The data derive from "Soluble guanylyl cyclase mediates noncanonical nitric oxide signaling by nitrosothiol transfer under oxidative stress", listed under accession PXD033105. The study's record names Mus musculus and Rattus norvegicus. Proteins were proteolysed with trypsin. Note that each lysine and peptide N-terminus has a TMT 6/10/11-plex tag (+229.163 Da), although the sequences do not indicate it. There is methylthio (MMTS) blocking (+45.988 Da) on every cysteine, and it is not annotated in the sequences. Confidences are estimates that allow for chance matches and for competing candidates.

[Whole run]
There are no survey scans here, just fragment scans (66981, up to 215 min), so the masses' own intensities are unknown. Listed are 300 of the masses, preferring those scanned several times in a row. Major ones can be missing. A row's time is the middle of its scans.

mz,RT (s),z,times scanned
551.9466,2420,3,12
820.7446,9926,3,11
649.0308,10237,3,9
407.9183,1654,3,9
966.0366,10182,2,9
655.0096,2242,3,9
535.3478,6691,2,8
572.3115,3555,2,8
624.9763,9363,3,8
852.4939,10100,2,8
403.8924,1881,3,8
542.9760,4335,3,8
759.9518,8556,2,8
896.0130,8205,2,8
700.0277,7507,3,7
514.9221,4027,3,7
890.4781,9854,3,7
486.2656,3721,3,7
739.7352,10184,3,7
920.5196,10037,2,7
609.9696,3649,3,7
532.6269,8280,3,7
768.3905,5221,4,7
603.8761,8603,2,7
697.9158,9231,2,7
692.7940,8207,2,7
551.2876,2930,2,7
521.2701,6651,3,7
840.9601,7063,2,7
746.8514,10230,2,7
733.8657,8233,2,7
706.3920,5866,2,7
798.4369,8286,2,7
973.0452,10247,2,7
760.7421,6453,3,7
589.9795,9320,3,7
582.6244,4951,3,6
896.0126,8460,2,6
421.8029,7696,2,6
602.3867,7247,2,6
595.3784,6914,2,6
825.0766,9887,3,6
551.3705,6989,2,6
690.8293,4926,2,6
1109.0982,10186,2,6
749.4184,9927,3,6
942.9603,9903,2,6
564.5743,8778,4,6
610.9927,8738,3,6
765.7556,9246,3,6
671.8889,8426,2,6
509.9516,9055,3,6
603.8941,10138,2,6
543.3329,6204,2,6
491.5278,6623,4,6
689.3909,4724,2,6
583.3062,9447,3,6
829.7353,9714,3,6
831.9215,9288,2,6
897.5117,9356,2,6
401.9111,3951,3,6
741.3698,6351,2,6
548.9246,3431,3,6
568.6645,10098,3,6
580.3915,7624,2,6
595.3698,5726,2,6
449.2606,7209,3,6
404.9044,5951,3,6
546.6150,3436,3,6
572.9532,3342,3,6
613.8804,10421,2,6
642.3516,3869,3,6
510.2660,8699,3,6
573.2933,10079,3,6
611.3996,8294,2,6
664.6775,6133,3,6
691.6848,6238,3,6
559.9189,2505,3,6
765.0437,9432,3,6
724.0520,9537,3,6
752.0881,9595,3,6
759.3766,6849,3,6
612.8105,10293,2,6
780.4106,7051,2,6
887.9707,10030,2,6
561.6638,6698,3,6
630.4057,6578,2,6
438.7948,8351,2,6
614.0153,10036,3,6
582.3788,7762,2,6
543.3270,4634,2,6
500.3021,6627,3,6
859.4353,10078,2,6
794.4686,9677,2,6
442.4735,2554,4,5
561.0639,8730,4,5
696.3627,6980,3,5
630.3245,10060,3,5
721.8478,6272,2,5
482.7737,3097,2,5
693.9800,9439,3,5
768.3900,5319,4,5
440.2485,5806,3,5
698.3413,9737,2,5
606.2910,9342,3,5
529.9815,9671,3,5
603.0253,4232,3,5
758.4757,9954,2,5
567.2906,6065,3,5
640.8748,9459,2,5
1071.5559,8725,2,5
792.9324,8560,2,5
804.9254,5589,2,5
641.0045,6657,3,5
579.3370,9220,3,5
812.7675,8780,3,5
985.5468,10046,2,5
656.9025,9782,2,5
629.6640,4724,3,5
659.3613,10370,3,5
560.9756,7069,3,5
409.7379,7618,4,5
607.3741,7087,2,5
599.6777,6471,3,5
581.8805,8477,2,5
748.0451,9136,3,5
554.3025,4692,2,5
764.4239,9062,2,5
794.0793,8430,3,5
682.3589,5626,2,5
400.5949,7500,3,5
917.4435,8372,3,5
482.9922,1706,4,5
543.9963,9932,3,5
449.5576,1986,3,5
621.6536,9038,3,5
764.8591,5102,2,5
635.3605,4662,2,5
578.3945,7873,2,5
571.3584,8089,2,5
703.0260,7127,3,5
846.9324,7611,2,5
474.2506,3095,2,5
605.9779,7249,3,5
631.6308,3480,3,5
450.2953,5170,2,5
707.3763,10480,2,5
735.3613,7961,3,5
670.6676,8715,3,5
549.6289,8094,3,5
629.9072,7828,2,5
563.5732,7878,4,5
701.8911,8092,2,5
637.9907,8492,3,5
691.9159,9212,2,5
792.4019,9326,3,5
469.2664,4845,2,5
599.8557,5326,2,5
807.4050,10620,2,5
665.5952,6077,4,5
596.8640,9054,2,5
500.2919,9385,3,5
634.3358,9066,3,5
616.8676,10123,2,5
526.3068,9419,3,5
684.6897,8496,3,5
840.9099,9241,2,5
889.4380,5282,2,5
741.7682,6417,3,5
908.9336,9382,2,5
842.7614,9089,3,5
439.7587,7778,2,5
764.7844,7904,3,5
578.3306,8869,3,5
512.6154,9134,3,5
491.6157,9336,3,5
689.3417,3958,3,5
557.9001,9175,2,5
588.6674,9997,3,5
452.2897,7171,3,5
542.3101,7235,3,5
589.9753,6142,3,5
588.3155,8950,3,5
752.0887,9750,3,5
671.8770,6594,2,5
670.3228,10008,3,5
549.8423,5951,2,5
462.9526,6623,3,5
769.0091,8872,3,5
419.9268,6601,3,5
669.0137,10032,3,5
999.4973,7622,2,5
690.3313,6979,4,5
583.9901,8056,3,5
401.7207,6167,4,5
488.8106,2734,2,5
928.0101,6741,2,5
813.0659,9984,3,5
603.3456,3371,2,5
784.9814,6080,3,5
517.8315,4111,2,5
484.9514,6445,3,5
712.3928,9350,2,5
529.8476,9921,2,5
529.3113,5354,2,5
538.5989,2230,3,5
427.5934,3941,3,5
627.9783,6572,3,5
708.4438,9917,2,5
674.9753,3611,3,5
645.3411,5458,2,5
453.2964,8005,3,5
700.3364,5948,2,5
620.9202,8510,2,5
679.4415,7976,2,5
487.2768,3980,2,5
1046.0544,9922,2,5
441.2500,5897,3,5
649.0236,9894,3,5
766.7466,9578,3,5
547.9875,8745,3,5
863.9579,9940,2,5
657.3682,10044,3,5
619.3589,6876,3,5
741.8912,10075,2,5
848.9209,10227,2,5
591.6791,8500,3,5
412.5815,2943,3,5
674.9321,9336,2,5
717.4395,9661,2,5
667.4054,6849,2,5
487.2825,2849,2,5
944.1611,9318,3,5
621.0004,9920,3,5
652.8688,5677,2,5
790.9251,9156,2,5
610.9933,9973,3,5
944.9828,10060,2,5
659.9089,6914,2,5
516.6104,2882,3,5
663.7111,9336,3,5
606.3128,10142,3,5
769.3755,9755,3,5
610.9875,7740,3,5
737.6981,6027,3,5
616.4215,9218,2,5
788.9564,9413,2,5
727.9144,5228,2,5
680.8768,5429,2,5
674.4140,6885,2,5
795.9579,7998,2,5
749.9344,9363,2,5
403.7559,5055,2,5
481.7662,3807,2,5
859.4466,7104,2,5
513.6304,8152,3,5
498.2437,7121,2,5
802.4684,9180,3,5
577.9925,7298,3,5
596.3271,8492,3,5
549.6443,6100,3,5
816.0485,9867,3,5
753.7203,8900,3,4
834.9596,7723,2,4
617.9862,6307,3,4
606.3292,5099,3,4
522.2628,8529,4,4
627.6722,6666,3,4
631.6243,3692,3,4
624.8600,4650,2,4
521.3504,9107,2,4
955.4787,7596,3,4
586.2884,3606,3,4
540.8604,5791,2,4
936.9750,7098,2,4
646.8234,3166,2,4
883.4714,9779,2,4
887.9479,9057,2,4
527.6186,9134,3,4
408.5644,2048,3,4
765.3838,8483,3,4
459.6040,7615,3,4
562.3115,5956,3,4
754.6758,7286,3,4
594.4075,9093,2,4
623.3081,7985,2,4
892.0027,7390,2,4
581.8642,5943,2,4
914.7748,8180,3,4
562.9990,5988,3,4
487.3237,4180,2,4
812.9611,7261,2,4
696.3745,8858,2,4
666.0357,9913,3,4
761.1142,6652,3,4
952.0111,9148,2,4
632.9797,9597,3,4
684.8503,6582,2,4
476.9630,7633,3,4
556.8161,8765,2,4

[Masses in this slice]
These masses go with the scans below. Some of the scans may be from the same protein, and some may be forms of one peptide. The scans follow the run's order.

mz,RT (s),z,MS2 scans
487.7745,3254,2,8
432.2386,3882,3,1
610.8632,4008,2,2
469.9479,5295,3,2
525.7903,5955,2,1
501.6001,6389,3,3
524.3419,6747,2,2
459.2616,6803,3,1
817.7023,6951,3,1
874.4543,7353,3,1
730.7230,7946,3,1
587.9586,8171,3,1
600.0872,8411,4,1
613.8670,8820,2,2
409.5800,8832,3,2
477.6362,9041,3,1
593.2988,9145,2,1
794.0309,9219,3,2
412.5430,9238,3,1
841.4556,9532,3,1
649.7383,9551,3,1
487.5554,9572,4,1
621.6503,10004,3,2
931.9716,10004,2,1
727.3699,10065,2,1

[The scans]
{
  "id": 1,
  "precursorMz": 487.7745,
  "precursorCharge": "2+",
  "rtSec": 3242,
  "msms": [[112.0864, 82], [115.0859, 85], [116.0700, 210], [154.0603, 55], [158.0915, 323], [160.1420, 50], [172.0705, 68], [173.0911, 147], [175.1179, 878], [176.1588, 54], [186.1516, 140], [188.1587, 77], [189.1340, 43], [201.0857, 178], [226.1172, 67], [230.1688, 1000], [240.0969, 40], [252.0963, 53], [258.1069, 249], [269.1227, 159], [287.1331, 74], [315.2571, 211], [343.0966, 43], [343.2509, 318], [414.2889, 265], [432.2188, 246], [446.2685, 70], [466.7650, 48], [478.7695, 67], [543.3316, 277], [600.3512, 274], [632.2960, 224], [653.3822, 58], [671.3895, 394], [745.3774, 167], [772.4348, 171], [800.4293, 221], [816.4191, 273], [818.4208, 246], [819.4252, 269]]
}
Top candidate: LAEGAER
Est. probability: 98%
Fragment ions: {"R-NH3 immonium": 112.0864, "y1-NH3": 158.0915, "AE-CO internal": 173.0911, "y1": 175.1179, "AE internal": 201.0857, "cleaved tag": 230.1688, "AEG-H2O internal": 240.0969, "AEG internal": 258.1069, "y2-NH3": 287.1331, "a1": 315.2571, "b1": 343.2509, "b2": 414.2889, "y4": 432.2188, "precursor-H2O++": 478.7695, "b3": 543.3316, "b4": 600.3512, "y6": 632.2960, "b5-H2O": 653.3822, "b5": 671.3895, "a6": 772.4348, "b6": 800.4293}

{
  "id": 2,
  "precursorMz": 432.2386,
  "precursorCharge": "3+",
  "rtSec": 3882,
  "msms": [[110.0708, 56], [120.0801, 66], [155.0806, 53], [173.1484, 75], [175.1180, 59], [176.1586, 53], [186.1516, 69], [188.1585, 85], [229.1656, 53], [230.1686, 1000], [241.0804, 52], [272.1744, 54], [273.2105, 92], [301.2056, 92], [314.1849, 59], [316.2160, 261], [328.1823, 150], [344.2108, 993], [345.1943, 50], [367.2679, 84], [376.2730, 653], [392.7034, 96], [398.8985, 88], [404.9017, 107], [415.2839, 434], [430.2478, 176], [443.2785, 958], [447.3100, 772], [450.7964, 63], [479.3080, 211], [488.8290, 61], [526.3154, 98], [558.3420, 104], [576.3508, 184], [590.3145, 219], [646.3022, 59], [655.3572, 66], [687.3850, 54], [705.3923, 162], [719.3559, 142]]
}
Top candidate: NVM(ox)EEAK
Est. probability: 99%
Fragment ions: {"cleaved tag": 230.1686, "a1": 316.2160, "b1": 344.2108, "y1": 376.2730, "a2": 415.2839, "b2": 443.2785, "y2": 447.3100, "b3-CH4SO": 526.3154, "y3-H2O": 558.3420, "y3": 576.3508, "b3": 590.3145, "b4-CH4SO": 655.3572, "y4-H2O": 687.3850, "y4": 705.3923, "b4": 719.3559}

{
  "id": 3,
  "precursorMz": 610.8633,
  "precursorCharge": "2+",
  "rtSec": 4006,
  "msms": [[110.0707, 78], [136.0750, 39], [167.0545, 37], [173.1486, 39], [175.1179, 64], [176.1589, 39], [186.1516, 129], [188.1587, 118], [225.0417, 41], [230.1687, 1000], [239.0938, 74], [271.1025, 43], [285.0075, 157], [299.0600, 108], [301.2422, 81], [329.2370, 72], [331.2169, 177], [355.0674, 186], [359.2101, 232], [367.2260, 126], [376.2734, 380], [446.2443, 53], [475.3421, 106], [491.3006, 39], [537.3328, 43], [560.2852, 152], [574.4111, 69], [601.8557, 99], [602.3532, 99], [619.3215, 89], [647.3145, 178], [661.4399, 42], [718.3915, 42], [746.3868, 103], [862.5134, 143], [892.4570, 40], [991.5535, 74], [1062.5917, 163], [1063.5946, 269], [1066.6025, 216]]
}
Top candidate: ESNSVVK
Est. probability: 99%
Fragment ions: {"cleaved tag": 230.1687, "a1": 331.2169, "b1": 359.2101, "y1": 376.2734, "b2": 446.2443, "y2": 475.3421, "b3": 560.2852, "y3": 574.4111, "precursor-H2O++": 601.8557, "precursor-NH3++": 602.3532, "a4": 619.3215, "b4": 647.3145, "y4": 661.4399, "a5": 718.3915, "b5": 746.3868, "y6": 862.5134}

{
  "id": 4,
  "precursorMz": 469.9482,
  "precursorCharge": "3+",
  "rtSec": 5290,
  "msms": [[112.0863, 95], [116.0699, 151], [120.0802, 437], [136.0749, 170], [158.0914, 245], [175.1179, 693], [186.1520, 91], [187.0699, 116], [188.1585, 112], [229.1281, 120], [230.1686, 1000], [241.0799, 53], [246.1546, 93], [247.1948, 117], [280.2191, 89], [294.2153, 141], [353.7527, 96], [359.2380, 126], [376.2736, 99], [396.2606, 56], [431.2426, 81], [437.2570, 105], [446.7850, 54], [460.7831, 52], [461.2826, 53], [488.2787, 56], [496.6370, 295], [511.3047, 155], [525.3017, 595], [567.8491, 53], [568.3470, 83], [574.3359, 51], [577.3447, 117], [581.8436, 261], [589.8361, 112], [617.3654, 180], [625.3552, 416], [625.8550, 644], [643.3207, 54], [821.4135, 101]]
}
Top candidate: KFGEEIAR
Est. probability: 99%
Fragment ions: {"R-NH3 immonium": 112.0863, "F immonium": 120.0802, "y1-NH3": 158.0914, "y1": 175.1179, "GE internal": 187.0699, "y2-NH3": 229.1281, "cleaved tag": 230.1686, "y2": 246.1546, "b1++": 294.2153, "y3": 359.2380, "b3++": 396.2606, "b4++": 460.7831, "b4++ 13C": 461.2826, "y4": 488.2787, "b5++": 525.3017, "b6++": 581.8436, "b7++": 617.3654, "y7": 821.4135}

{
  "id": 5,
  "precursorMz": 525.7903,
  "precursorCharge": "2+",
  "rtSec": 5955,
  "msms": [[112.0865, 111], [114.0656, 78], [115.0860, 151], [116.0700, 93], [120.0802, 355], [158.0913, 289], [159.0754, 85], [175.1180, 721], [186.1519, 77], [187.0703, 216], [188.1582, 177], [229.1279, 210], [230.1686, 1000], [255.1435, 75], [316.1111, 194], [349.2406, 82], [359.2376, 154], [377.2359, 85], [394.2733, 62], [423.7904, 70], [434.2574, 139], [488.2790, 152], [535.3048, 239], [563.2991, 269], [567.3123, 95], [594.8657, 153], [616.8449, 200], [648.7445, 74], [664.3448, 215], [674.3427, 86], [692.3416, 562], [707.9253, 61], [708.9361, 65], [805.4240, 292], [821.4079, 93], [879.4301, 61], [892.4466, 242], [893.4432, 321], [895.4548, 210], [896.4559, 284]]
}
Compared with scan 4, this peptide measures about 357.26 Da lighter. Shared peaks include that scan's y1, y3 and y4.
Top candidate: FGEEIAR
Est. probability: 99%
Fragment ions: {"R-NH3 immonium": 112.0865, "F immonium": 120.0802, "y1-NH3": 158.0913, "GE-CO internal": 159.0754, "y1": 175.1180, "GE internal": 187.0703, "y2-NH3": 229.1279, "cleaved tag": 230.1686, "GEE internal": 316.1111, "a1": 349.2406, "y3": 359.2376, "b1": 377.2359, "b2": 434.2574, "y4": 488.2790, "a3": 535.3048, "b3": 563.2991, "a4": 664.3448, "y6": 674.3427, "b4": 692.3416, "b5": 805.4240}

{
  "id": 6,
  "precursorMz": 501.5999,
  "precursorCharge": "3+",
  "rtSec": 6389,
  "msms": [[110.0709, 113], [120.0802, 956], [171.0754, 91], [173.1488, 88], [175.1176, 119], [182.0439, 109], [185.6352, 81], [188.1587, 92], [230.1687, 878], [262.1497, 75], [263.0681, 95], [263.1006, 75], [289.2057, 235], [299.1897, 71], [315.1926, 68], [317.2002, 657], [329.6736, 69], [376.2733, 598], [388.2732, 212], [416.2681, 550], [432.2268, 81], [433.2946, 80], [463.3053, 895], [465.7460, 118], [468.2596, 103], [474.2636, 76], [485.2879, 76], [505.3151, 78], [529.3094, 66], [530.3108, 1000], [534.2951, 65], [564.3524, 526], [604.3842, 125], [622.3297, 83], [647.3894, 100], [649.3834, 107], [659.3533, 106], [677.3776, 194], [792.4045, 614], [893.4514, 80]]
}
Top candidate: SVNFDM(ox)TSK
Est. probability: 99%
Fragment ions: {"F immonium": 120.0802, "cleaved tag": 230.1687, "DM(ox) internal": 263.0681, "FD internal": 263.1006, "a1": 289.2057, "b1": 317.2002, "y1": 376.2733, "a2": 388.2732, "b2": 416.2681, "y2": 463.3053, "b3": 530.3108, "y3": 564.3524, "y4-CH4SO": 647.3894, "a4": 649.3834, "b4": 677.3776, "b5": 792.4045}

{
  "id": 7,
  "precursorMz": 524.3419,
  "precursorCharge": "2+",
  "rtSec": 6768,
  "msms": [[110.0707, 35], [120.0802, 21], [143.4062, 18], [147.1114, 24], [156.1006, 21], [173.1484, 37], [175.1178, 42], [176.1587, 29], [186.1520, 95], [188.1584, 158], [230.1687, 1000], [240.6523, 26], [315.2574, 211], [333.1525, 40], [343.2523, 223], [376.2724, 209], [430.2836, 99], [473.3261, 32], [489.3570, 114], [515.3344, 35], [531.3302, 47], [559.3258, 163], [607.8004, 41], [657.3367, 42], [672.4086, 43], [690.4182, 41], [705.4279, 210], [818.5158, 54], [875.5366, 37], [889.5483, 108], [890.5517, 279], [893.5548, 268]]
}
Top candidate: unknown

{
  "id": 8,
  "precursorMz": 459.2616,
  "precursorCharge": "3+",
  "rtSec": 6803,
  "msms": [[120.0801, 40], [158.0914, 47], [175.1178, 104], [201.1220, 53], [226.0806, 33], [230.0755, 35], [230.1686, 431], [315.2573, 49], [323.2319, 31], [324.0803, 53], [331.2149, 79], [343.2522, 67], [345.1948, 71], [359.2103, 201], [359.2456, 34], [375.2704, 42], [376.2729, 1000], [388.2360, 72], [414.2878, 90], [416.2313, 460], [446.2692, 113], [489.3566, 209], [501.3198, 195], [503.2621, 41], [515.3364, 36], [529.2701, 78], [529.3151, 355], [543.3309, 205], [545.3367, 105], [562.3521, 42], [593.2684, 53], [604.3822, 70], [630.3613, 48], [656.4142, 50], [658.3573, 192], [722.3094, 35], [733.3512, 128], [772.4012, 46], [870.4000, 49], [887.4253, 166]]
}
Top candidate: EGLENDLK
Est. probability: 99%
Fragment ions: {"ND internal": 230.0755, "cleaved tag": 230.1686, "a1": 331.2149, "b1": 359.2103, "y1-NH3": 359.2456, "y1": 376.2729, "a2": 388.2360, "b2": 416.2313, "y2": 489.3566, "a3": 501.3198, "b3": 529.3151, "y3": 604.3822, "a4": 630.3613, "b4": 658.3573, "b5": 772.4012, "b6-NH3": 870.4000, "b6": 887.4253}

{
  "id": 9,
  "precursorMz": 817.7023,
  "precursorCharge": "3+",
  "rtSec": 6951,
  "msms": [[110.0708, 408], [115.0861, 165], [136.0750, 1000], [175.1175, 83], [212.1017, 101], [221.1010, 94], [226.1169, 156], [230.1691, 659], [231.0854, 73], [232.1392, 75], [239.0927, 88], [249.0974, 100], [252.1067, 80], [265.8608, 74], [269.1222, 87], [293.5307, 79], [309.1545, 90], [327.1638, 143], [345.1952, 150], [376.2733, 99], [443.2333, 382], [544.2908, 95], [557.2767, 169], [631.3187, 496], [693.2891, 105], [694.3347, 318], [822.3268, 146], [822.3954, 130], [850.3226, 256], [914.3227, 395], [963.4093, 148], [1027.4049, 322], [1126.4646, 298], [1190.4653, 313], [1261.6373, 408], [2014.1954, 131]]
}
Top candidate: DM(ox)GSCEIYPQTIQHNPNGR
Est. probability: 99%
Fragment ions: {"H immonium": 110.0708, "Y immonium": 136.0750, "y1": 175.1175, "NP internal": 212.1017, "PQ internal": 226.1169, "cleaved tag": 230.1691, "y2": 232.1392, "HN internal": 252.1067, "PNG internal": 269.1222, "PQT-H2O internal": 309.1545, "PQT internal": 327.1638, "b1": 345.1952, "y4": 443.2333, "y5": 557.2767, "y11++": 631.3187, "y6": 694.3347, "y7": 822.3954, "b6-CH4SO": 850.3226, "b6": 914.3227, "b7-CH4SO": 963.4093, "b7": 1027.4049, "b8-CH4SO": 1126.4646, "b8": 1190.4653, "y11": 1261.6373}

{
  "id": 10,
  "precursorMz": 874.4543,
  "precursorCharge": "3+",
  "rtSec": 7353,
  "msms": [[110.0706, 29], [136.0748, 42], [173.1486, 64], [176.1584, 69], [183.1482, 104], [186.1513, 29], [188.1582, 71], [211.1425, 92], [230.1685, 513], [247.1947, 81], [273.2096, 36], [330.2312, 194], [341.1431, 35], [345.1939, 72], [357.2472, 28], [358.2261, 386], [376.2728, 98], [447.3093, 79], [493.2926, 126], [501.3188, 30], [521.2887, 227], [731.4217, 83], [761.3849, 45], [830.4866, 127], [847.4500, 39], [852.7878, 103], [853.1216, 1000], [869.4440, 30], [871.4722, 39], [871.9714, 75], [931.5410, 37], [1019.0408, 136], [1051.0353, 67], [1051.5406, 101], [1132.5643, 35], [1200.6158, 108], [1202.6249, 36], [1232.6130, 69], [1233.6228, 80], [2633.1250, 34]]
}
Top candidate: QYPLVTPNEERNVM(ox)EEAK
Est. probability: 90%
Fragment ions: {"Y immonium": 136.0748, "cleaved tag": 230.1685, "a1": 330.2312, "PNE internal": 341.1431, "b1": 358.2261, "y1": 376.2728, "y2": 447.3093, "a2": 493.2926, "b2": 521.2887, "b4": 731.4217, "b5": 830.4866, "precursor-CH4SO+++": 853.1216, "b6": 931.5410, "y16-CH4SO++": 1019.0408, "y16++": 1051.0353, "y16++ 13C": 1051.5406, "y17++": 1132.5643}

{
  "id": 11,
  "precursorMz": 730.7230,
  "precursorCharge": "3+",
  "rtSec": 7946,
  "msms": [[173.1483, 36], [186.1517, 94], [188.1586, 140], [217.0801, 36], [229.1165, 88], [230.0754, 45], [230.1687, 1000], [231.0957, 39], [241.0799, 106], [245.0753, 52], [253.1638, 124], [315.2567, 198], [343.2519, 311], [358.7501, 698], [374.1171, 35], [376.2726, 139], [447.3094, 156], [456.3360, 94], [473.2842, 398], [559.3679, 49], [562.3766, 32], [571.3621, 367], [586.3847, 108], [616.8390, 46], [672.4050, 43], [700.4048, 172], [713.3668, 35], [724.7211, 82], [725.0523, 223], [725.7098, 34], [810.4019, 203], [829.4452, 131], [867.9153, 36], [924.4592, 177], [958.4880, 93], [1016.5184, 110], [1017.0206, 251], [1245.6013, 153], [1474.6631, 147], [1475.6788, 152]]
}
Top candidate: LLDEEEATDNDLRAK
Est. probability: 99%
Fragment ions: {"TD internal": 217.0801, "LD internal": 229.1165, "DN internal": 230.0754, "cleaved tag": 230.1687, "DE internal": 245.0753, "a1": 315.2567, "b1": 343.2519, "y4++": 358.7501, "DEE internal": 374.1171, "y1": 376.2726, "y2": 447.3094, "b2": 456.3360, "y6++": 473.2842, "b3": 571.3621, "y3-NH3": 586.3847, "y9++": 616.8390, "a4": 672.4050, "b4": 700.4048, "precursor-H2O+++": 724.7211, "precursor-NH3+++": 725.0523, "y12++": 810.4019, "b5": 829.4452, "y13++": 867.9153, "y14++": 924.4592, "b6": 958.4880, "b9": 1245.6013, "b11": 1474.6631, "b11 13C": 1475.6788}

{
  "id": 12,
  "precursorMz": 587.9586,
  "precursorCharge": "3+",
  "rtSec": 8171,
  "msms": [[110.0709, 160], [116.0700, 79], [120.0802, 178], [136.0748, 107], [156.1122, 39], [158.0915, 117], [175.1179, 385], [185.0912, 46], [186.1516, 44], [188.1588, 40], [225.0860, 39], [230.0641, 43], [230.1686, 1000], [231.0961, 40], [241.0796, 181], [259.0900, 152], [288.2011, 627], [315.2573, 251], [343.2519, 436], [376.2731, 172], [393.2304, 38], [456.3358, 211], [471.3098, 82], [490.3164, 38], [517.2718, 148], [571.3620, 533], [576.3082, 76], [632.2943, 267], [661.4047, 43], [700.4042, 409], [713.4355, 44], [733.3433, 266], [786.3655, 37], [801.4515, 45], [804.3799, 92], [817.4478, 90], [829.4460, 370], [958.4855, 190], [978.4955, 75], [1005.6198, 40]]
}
Compared with scan 11, this peptide measures about 428.29 Da lighter. Shared peaks include that scan's b1, b2, b3, b4, b5 and b6.
Top candidate: LLDEEEATDNDLR
Est. probability: 99%
Fragment ions: {"y1-NH3": 158.0915, "y1": 175.1179, "cleaved tag": 230.1686, "EE-CO internal": 231.0961, "EE-H2O internal": 241.0796, "EE internal": 259.0900, "y2": 288.2011, "a1": 315.2573, "b1": 343.2519, "b2": 456.3358, "y4": 517.2718, "b3": 571.3620, "y5": 632.2943, "b4": 700.4042, "y6": 733.3433, "y7-H2O": 786.3655, "a5": 801.4515, "y7": 804.3799, "b5": 829.4460, "b6": 958.4855}

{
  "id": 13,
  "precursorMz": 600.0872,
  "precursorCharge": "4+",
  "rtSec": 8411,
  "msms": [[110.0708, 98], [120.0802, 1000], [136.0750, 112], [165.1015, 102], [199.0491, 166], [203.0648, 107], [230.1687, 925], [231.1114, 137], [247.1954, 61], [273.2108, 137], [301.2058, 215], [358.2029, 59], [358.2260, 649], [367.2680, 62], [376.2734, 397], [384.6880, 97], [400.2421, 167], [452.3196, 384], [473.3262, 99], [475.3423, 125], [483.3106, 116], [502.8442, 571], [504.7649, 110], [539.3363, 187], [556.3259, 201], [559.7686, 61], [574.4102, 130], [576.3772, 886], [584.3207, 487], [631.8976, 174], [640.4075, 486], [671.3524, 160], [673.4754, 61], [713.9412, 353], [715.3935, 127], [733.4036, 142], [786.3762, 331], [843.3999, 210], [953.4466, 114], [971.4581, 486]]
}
Top candidate: AGPESDGQFQFTGIKK
Est. probability: 99%
Fragment ions: {"F immonium": 120.0802, "SD internal": 203.0648, "cleaved tag": 230.1687, "a1": 273.2108, "b1": 301.2058, "b2": 358.2260, "y2++": 367.2680, "y1": 376.2734, "y4++": 452.3196, "y5++": 502.8442, "a4": 556.3259, "y6++": 576.3772, "b4": 584.3207, "y7-NH3++": 631.8976, "y7++": 640.4075, "b5": 671.3524, "y8++": 713.9412, "b6": 786.3762, "b7": 843.3999, "b8-H2O": 953.4466, "b8": 971.4581}

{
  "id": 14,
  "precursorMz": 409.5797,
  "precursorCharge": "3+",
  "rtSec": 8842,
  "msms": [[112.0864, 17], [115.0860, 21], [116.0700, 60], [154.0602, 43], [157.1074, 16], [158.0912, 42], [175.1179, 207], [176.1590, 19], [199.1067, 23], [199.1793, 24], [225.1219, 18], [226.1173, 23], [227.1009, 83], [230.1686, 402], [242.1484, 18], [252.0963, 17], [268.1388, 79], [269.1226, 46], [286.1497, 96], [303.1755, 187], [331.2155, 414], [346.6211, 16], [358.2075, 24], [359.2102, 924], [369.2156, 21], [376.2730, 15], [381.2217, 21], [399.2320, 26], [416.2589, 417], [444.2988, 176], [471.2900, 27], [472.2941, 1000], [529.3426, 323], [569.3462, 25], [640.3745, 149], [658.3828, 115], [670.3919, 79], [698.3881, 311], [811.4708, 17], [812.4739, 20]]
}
Top candidate: ELPELLQR
Est. probability: 99%
Fragment ions: {"R-NH3 immonium": 112.0864, "y1-H2O": 157.1074, "y1-NH3": 158.0912, "y1": 175.1179, "PE-CO internal": 199.1067, "PE internal": 227.1009, "cleaved tag": 230.1686, "LQ internal": 242.1484, "y2-NH3": 286.1497, "y2": 303.1755, "a1": 331.2155, "b1": 359.2102, "y6-H2O++": 369.2156, "y3-NH3": 399.2320, "y3": 416.2589, "a2": 444.2988, "b2": 472.2941, "y4": 529.3426, "b3": 569.3462, "y5-H2O": 640.3745, "y5": 658.3828, "a4": 670.3919, "b4": 698.3881, "b5": 811.4708}

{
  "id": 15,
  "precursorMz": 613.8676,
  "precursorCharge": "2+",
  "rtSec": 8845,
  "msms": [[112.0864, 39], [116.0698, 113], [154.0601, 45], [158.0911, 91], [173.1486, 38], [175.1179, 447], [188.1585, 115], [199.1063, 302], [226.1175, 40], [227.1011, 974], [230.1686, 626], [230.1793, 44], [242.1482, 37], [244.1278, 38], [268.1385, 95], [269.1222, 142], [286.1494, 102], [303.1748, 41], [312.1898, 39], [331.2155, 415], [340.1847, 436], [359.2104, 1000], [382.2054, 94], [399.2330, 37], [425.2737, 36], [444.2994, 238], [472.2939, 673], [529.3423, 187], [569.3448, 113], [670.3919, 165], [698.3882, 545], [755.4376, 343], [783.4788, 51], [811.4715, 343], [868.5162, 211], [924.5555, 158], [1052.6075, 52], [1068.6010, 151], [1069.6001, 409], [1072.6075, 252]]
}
Same neutral mass as scan 14, at another charge and at about the same time. Recurring here: scan 14's b1, b2, b3, b4, b5, y1, y2 and y4.
Top candidate: ELPELLQR
Est. probability: 99%
Fragment ions: {"R-NH3 immonium": 112.0864, "y1-NH3": 158.0911, "y1": 175.1179, "PE-CO internal": 199.1063, "PE internal": 227.1011, "cleaved tag": 230.1686, "LQ internal": 242.1482, "y2-NH3": 286.1494, "y2": 303.1748, "a1": 331.2155, "LPE internal": 340.1847, "b1": 359.2104, "y3-NH3": 399.2330, "a2": 444.2994, "b2": 472.2939, "y4": 529.3423, "b3": 569.3448, "a4": 670.3919, "b4": 698.3882, "y6": 755.4376, "a5": 783.4788, "b5": 811.4715, "y7": 868.5162, "b6": 924.5555, "b7": 1052.6075}

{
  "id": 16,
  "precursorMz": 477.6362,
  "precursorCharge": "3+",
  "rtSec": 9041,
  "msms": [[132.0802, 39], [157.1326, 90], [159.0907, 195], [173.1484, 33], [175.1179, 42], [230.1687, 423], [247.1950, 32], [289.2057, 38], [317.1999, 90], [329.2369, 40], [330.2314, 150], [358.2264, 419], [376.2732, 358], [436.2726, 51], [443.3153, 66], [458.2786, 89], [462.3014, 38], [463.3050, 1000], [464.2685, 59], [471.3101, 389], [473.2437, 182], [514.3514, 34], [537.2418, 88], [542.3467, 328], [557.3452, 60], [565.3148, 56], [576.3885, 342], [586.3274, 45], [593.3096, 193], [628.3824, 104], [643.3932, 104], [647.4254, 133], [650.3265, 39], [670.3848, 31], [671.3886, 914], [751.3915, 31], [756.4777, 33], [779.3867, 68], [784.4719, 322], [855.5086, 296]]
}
Top candidate: QLAELAISK
Est. probability: 99%
Fragment ions: {"cleaved tag": 230.1687, "a1": 330.2314, "b1": 358.2264, "y1": 376.2732, "y6-H2O++": 436.2726, "a2": 443.3153, "y2": 463.3050, "b2": 471.3101, "a3": 514.3514, "b3": 542.3467, "y3": 576.3885, "a4": 643.3932, "y4": 647.4254, "b4": 671.3886, "a5": 756.4777, "b5": 784.4719, "b6": 855.5086}
Likely also present: SFEWLSQM(ox)R/3 at m/z 476.91, with y1 175.1179, b2 464.2685, y4 537.2418, b3 593.3096, y5 650.3265, b4 779.3867

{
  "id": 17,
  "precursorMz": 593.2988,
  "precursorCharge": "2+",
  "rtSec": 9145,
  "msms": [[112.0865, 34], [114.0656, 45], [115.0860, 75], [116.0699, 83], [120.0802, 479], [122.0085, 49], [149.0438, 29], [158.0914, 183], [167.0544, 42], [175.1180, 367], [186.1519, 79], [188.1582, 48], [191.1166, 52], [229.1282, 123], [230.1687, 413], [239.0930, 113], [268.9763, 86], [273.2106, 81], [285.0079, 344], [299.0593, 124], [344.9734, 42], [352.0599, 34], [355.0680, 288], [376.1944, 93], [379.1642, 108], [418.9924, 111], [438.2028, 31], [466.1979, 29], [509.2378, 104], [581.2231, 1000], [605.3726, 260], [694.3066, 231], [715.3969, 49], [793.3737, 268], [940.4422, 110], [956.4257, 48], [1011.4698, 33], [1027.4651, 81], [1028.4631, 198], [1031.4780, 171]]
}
Top candidate: CSDIVFAR
Est. probability: 99%
Fragment ions: {"R-NH3 immonium": 112.0865, "F immonium": 120.0802, "y1-NH3": 158.0914, "y1": 175.1180, "y2-NH3": 229.1282, "cleaved tag": 230.1687, "y3-NH3": 376.1944, "b1": 379.1642, "a2": 438.2028, "b2": 466.1979, "b3": 581.2231, "y5": 605.3726, "b4": 694.3066, "b5": 793.3737, "b6": 940.4422, "b7": 1011.4698}

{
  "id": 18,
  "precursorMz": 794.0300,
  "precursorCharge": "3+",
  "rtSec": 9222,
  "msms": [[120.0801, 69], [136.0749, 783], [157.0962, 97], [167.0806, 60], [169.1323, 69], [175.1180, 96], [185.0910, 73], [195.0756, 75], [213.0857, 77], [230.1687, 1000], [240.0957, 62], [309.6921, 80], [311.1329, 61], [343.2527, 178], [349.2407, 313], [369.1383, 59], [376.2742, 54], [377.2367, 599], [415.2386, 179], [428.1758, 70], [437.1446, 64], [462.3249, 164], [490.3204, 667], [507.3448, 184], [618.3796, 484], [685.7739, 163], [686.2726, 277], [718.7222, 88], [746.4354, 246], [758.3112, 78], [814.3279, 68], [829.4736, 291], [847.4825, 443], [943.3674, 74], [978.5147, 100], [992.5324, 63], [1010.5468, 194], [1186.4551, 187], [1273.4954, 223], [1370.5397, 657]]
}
Top candidate: FIQQTYPSGGEEQAQYCR
Est. probability: 99%
Fragment ions: {"F immonium": 120.0801, "Y immonium": 136.0749, "PS-CO internal": 157.0962, "PS-H2O internal": 167.0806, "y1": 175.1180, "PS internal": 185.0910, "cleaved tag": 230.1687, "a1": 349.2407, "b1": 377.2367, "PSGGE internal": 428.1758, "a2": 462.3249, "b2": 490.3204, "b3": 618.3796, "y12++": 685.7739, "y5": 686.2726, "b4": 746.4354, "y6": 814.3279, "b5-H2O": 829.4736, "b5": 847.4825, "y7": 943.3674, "b6-H2O": 992.5324, "b6": 1010.5468, "y10": 1186.4551, "y11": 1273.4954, "y12": 1370.5397}

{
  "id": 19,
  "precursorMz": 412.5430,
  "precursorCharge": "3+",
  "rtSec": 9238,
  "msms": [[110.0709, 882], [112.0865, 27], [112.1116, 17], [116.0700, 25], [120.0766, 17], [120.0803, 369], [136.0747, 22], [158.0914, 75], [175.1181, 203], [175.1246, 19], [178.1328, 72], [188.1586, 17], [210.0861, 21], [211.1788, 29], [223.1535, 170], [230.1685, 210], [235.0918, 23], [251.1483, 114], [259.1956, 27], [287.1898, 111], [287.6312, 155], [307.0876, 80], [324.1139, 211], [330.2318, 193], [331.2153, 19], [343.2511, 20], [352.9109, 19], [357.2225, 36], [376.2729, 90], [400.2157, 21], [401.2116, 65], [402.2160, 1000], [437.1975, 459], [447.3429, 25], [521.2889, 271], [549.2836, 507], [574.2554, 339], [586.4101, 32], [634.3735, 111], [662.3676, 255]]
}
Top candidate: GDFLHLCR
Est. probability: 99%
Fragment ions: {"H immonium": 110.0709, "R-NH3 immonium": 112.0865, "F immonium": 120.0803, "y1-NH3": 158.0914, "y1": 175.1181, "LH-CO internal": 223.1535, "cleaved tag": 230.1685, "LH internal": 251.1483, "a1": 259.1956, "b1": 287.1898, "y4++": 287.6312, "y2-NH3": 307.0876, "y2": 324.1139, "b5++": 400.2157, "b2": 402.2160, "y3": 437.1975, "a3": 521.2889, "b3": 549.2836, "y4": 574.2554, "a4": 634.3735, "b4": 662.3676}

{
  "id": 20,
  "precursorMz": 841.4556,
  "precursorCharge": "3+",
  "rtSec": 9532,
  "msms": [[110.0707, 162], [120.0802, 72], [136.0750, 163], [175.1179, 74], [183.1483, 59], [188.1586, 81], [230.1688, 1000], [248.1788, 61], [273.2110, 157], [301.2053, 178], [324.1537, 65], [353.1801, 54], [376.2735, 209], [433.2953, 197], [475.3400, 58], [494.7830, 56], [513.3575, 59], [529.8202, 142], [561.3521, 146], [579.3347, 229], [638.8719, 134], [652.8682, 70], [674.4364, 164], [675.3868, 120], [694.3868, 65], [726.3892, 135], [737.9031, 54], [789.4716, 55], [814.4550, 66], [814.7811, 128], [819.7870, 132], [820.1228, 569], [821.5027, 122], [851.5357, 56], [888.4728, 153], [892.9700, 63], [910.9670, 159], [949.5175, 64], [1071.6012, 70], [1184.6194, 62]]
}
Top candidate: DGKNNVAFM(ox)SYFLQGK
Est. probability: 99%
Fragment ions: {"F immonium": 120.0802, "Y immonium": 136.0750, "cleaved tag": 230.1688, "y1": 376.2735, "y2": 433.2953, "y3": 561.3521, "b7++": 579.3347, "b8++": 652.8682, "y4": 674.4364, "b9++": 726.3892, "precursor-CH4SO+++": 820.1228, "y5": 821.5027, "y7": 1071.6012}

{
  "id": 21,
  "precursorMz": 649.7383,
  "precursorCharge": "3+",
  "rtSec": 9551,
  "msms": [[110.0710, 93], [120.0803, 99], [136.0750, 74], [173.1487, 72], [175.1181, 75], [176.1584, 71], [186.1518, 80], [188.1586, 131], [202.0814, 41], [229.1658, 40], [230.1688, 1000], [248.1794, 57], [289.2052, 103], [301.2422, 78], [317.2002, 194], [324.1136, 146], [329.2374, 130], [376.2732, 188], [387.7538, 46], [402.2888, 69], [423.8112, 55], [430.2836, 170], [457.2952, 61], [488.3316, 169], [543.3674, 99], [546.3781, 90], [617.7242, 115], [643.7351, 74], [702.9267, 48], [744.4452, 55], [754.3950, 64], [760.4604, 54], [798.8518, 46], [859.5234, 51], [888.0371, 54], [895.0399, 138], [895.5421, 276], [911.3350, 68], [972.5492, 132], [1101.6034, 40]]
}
Top candidate: SLLSNLDEIKK
Est. probability: 99%
Fragment ions: {"cleaved tag": 230.1688, "a1": 289.2052, "b1": 317.2002, "y1": 376.2732, "a2": 402.2888, "y3++": 423.8112, "b2": 430.2836, "y4++": 488.3316, "b3": 543.3674, "precursor-H2O+++": 643.7351, "y8++": 702.9267, "b5": 744.4452, "b7": 972.5492, "b8": 1101.6034}

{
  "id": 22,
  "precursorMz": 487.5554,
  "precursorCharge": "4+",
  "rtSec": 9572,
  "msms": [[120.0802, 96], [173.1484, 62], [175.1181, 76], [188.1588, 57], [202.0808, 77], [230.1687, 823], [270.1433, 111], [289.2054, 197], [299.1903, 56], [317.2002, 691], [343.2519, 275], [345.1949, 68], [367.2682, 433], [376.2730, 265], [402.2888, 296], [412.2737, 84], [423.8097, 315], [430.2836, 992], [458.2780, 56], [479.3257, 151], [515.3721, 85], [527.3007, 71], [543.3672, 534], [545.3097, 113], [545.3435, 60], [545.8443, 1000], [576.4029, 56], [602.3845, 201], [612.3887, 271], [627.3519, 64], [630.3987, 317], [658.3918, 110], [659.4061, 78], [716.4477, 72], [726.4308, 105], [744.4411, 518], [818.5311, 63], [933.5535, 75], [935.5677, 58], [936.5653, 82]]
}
Same neutral mass as scan 21, at another charge and at about the same time. The peaks in common include that scan's b1, b2, b3, b5, y1 and y3++.
Top candidate: SLLSNLDEIKK
Est. probability: 99%
Fragment ions: {"SN internal": 202.0808, "cleaved tag": 230.1687, "a1": 289.2054, "b1": 317.2002, "y2++": 367.2682, "y1": 376.2730, "a2": 402.2888, "b2-H2O": 412.2737, "y3++": 423.8097, "b2": 430.2836, "y4-H2O++": 479.3257, "a3": 515.3721, "b3": 543.3672, "y5++": 545.8443, "y6++": 602.3845, "b4-H2O": 612.3887, "b4": 630.3987, "y7++": 659.4061, "a5": 716.4477, "b5-H2O": 726.4308, "b5": 744.4411}

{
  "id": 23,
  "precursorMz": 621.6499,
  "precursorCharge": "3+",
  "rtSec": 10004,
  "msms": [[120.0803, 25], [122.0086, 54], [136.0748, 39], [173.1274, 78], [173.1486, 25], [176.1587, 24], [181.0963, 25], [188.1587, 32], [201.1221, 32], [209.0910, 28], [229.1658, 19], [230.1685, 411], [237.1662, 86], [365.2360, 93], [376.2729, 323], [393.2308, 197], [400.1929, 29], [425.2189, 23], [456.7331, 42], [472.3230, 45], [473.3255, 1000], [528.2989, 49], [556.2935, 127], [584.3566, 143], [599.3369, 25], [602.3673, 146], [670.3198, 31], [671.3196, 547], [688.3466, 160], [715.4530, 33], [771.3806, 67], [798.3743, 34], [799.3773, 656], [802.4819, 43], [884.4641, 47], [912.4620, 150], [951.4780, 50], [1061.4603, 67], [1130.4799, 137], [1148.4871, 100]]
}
Top candidate: YYDQICSIEPK
Est. probability: 99%
Fragment ions: {"Y immonium": 136.0748, "SI-CO internal": 173.1274, "SI internal": 201.1221, "cleaved tag": 230.1685, "y2++": 237.1662, "a1": 365.2360, "y1": 376.2729, "b1": 393.2308, "y2": 473.3255, "a2": 528.2989, "b2": 556.2935, "y3-H2O": 584.3566, "y3": 602.3673, "b3": 671.3196, "y4": 715.4530, "a4": 771.3806, "b4": 799.3773, "y5": 802.4819, "a5": 884.4641, "b5": 912.4620, "y6": 951.4780, "b6": 1061.4603, "b7-H2O": 1130.4799, "b7": 1148.4871}

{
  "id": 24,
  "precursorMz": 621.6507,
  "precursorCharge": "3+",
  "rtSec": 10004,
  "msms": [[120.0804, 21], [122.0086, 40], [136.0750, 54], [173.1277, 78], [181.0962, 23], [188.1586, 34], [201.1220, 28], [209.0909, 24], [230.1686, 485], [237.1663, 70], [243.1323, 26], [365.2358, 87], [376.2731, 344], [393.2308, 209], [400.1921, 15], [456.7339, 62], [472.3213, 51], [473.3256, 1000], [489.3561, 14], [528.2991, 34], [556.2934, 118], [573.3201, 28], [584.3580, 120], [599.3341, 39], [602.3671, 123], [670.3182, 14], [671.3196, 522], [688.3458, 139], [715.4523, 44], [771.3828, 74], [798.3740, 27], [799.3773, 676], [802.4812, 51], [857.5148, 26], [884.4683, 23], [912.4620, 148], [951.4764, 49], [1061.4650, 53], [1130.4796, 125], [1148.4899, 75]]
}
Same precursor as scan 23 and at about the same time. The peaks in common include that scan's b7, y1, y2, y2++, y3, y4, y5 and y6.
Top candidate: YYDQICSIEPK
Est. probability: 99%
Fragment ions: {"Y immonium": 136.0750, "SI-CO internal": 173.1277, "SI internal": 201.1220, "cleaved tag": 230.1686, "y2++": 237.1663, "IE internal": 243.1323, "a1": 365.2358, "y1": 376.2731, "b1": 393.2308, "y2": 473.3256, "a2": 528.2991, "b2": 556.2934, "y3-H2O": 584.3580, "y3": 602.3671, "b3": 671.3196, "y4": 715.4523, "a4": 771.3828, "b4": 799.3773, "y5": 802.4812, "a5": 884.4683, "b5": 912.4620, "y6": 951.4764, "b6": 1061.4650, "b7-H2O": 1130.4796, "b7": 1148.4899}

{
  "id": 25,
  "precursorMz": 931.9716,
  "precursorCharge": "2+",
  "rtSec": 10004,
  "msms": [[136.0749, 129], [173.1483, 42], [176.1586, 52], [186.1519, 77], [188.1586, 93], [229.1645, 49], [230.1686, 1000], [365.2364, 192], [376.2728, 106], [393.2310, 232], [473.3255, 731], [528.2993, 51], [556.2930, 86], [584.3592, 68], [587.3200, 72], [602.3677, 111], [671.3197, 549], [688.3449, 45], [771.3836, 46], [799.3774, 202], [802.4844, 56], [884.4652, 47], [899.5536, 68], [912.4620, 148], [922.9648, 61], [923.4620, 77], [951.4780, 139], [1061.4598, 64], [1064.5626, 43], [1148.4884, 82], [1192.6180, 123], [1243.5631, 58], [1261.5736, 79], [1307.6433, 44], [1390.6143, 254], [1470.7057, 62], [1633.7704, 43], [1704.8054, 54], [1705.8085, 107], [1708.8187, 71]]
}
Same neutral mass as scan 23, in a different charge state and at about the same time. Recurring here: scan 23's b5, b6, b7, y1, y2, y3, y5 and y6.
Top candidate: YYDQICSIEPK
Est. probability: 99%
Fragment ions: {"Y immonium": 136.0749, "cleaved tag": 230.1686, "a1": 365.2364, "y1": 376.2728, "b1": 393.2310, "y2": 473.3255, "a2": 528.2993, "b2": 556.2930, "y3-H2O": 584.3592, "y3": 602.3677, "b3": 671.3197, "a4": 771.3836, "b4": 799.3774, "y5": 802.4844, "a5": 884.4652, "b5": 912.4620, "precursor-H2O++": 922.9648, "precursor-NH3++": 923.4620, "y6": 951.4780, "b6": 1061.4598, "y7": 1064.5626, "b7": 1148.4884, "y8": 1192.6180, "b8-H2O": 1243.5631, "b8": 1261.5736, "y9": 1307.6433, "b9": 1390.6143, "y10": 1470.7057}

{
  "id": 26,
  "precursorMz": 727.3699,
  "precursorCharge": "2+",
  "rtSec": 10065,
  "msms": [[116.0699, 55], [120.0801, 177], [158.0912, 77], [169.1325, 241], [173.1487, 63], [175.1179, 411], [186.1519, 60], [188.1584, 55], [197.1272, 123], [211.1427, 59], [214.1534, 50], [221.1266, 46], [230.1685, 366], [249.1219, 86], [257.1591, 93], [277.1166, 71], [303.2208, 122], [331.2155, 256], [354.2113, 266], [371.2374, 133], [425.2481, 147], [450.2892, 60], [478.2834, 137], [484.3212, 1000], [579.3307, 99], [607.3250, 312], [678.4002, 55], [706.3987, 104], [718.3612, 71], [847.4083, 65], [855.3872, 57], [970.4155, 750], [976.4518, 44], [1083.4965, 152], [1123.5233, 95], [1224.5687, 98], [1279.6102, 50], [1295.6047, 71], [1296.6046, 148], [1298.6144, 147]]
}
Top candidate: TFEVCDLPVR
Est. probability: 99%
Fragment ions: {"F immonium": 120.0801, "y1-NH3": 158.0912, "PV-CO internal": 169.1325, "y1": 175.1179, "PV internal": 197.1272, "LP internal": 211.1427, "cleaved tag": 230.1685, "FE-CO internal": 249.1219, "y2-NH3": 257.1591, "FE internal": 277.1166, "a1": 303.2208, "b1": 331.2155, "y3-NH3": 354.2113, "y3": 371.2374, "a2": 450.2892, "b2": 478.2834, "y4": 484.3212, "a3": 579.3307, "b3": 607.3250, "a4": 678.4002, "b4": 706.3987, "precursor-H2O++": 718.3612, "y7": 847.4083, "b5": 855.3872, "b6": 970.4155, "y8": 976.4518, "b7": 1083.4965, "y9": 1123.5233, "b9": 1279.6102}

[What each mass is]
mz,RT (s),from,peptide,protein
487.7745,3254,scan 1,LAEGAER,Copb2 (or a close relative)
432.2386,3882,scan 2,NVM(ox)EEAK,Copb2
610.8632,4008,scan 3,ESNSVVK,Copb2
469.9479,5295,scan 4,KFGEEIAR,Pdcd6ip
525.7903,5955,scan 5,FGEEIAR,Pdcd6ip
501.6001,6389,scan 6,SVNFDM(ox)TSK,Pdcd6ip
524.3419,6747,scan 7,not assigned,-
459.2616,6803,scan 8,EGLENDLK,Pdcd6ip
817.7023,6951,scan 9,DM(ox)GSCEIYPQTIQHNPNGR,Copb2
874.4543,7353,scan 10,QYPLVTPNEERNVM(ox)EEAK,Copb2
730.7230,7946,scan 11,LLDEEEATDNDLRAK,Pdcd6ip
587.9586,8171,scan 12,LLDEEEATDNDLR,Pdcd6ip
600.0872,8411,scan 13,AGPESDGQFQFTGIKK,Atp5mk
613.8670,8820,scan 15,ELPELLQR,Pdcd6ip
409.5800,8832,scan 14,ELPELLQR,Pdcd6ip
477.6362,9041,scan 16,QLAELAISK,Copb2
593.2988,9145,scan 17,CSDIVFAR,Pdcd6ip
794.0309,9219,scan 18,FIQQTYPSGGEEQAQYCR,Pdcd6ip
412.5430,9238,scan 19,GDFLHLCR,Thoc2
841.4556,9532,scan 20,DGKNNVAFM(ox)SYFLQGK,Copb2
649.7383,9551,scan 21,SLLSNLDEIKK,Pdcd6ip
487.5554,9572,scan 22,SLLSNLDEIKK,Pdcd6ip
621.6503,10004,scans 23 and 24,YYDQICSIEPK,Pdcd6ip
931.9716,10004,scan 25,YYDQICSIEPK,Pdcd6ip
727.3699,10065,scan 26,TFEVCDLPVR,Copb2

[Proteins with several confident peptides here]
- Scans 1, 2, 3, 9, 10, 16, 20 and 26: 8 peptides of Coatomer subunit beta' (Copb2, O35142, Rattus norvegicus). These scans cover residues 52-61, 347-365, 407-413, 672-680, 715-737 and 823-840 of its 905 residues. 1 of the peptides could also come from a close relative.
- Scans 4, 5, 6, 8, 11, 12, 14, 15, 17, 18, 21, 22, 23, 24 and 25: 11 peptides of Programmed cell death 6-interacting protein (Pdcd6ip, Q9QZA2, Rattus norvegicus). These scans cover residues 24-41, 71-81, 274-281, 444-451, 462-476, 559-569, 572-588 and 696-703 of its 873 residues.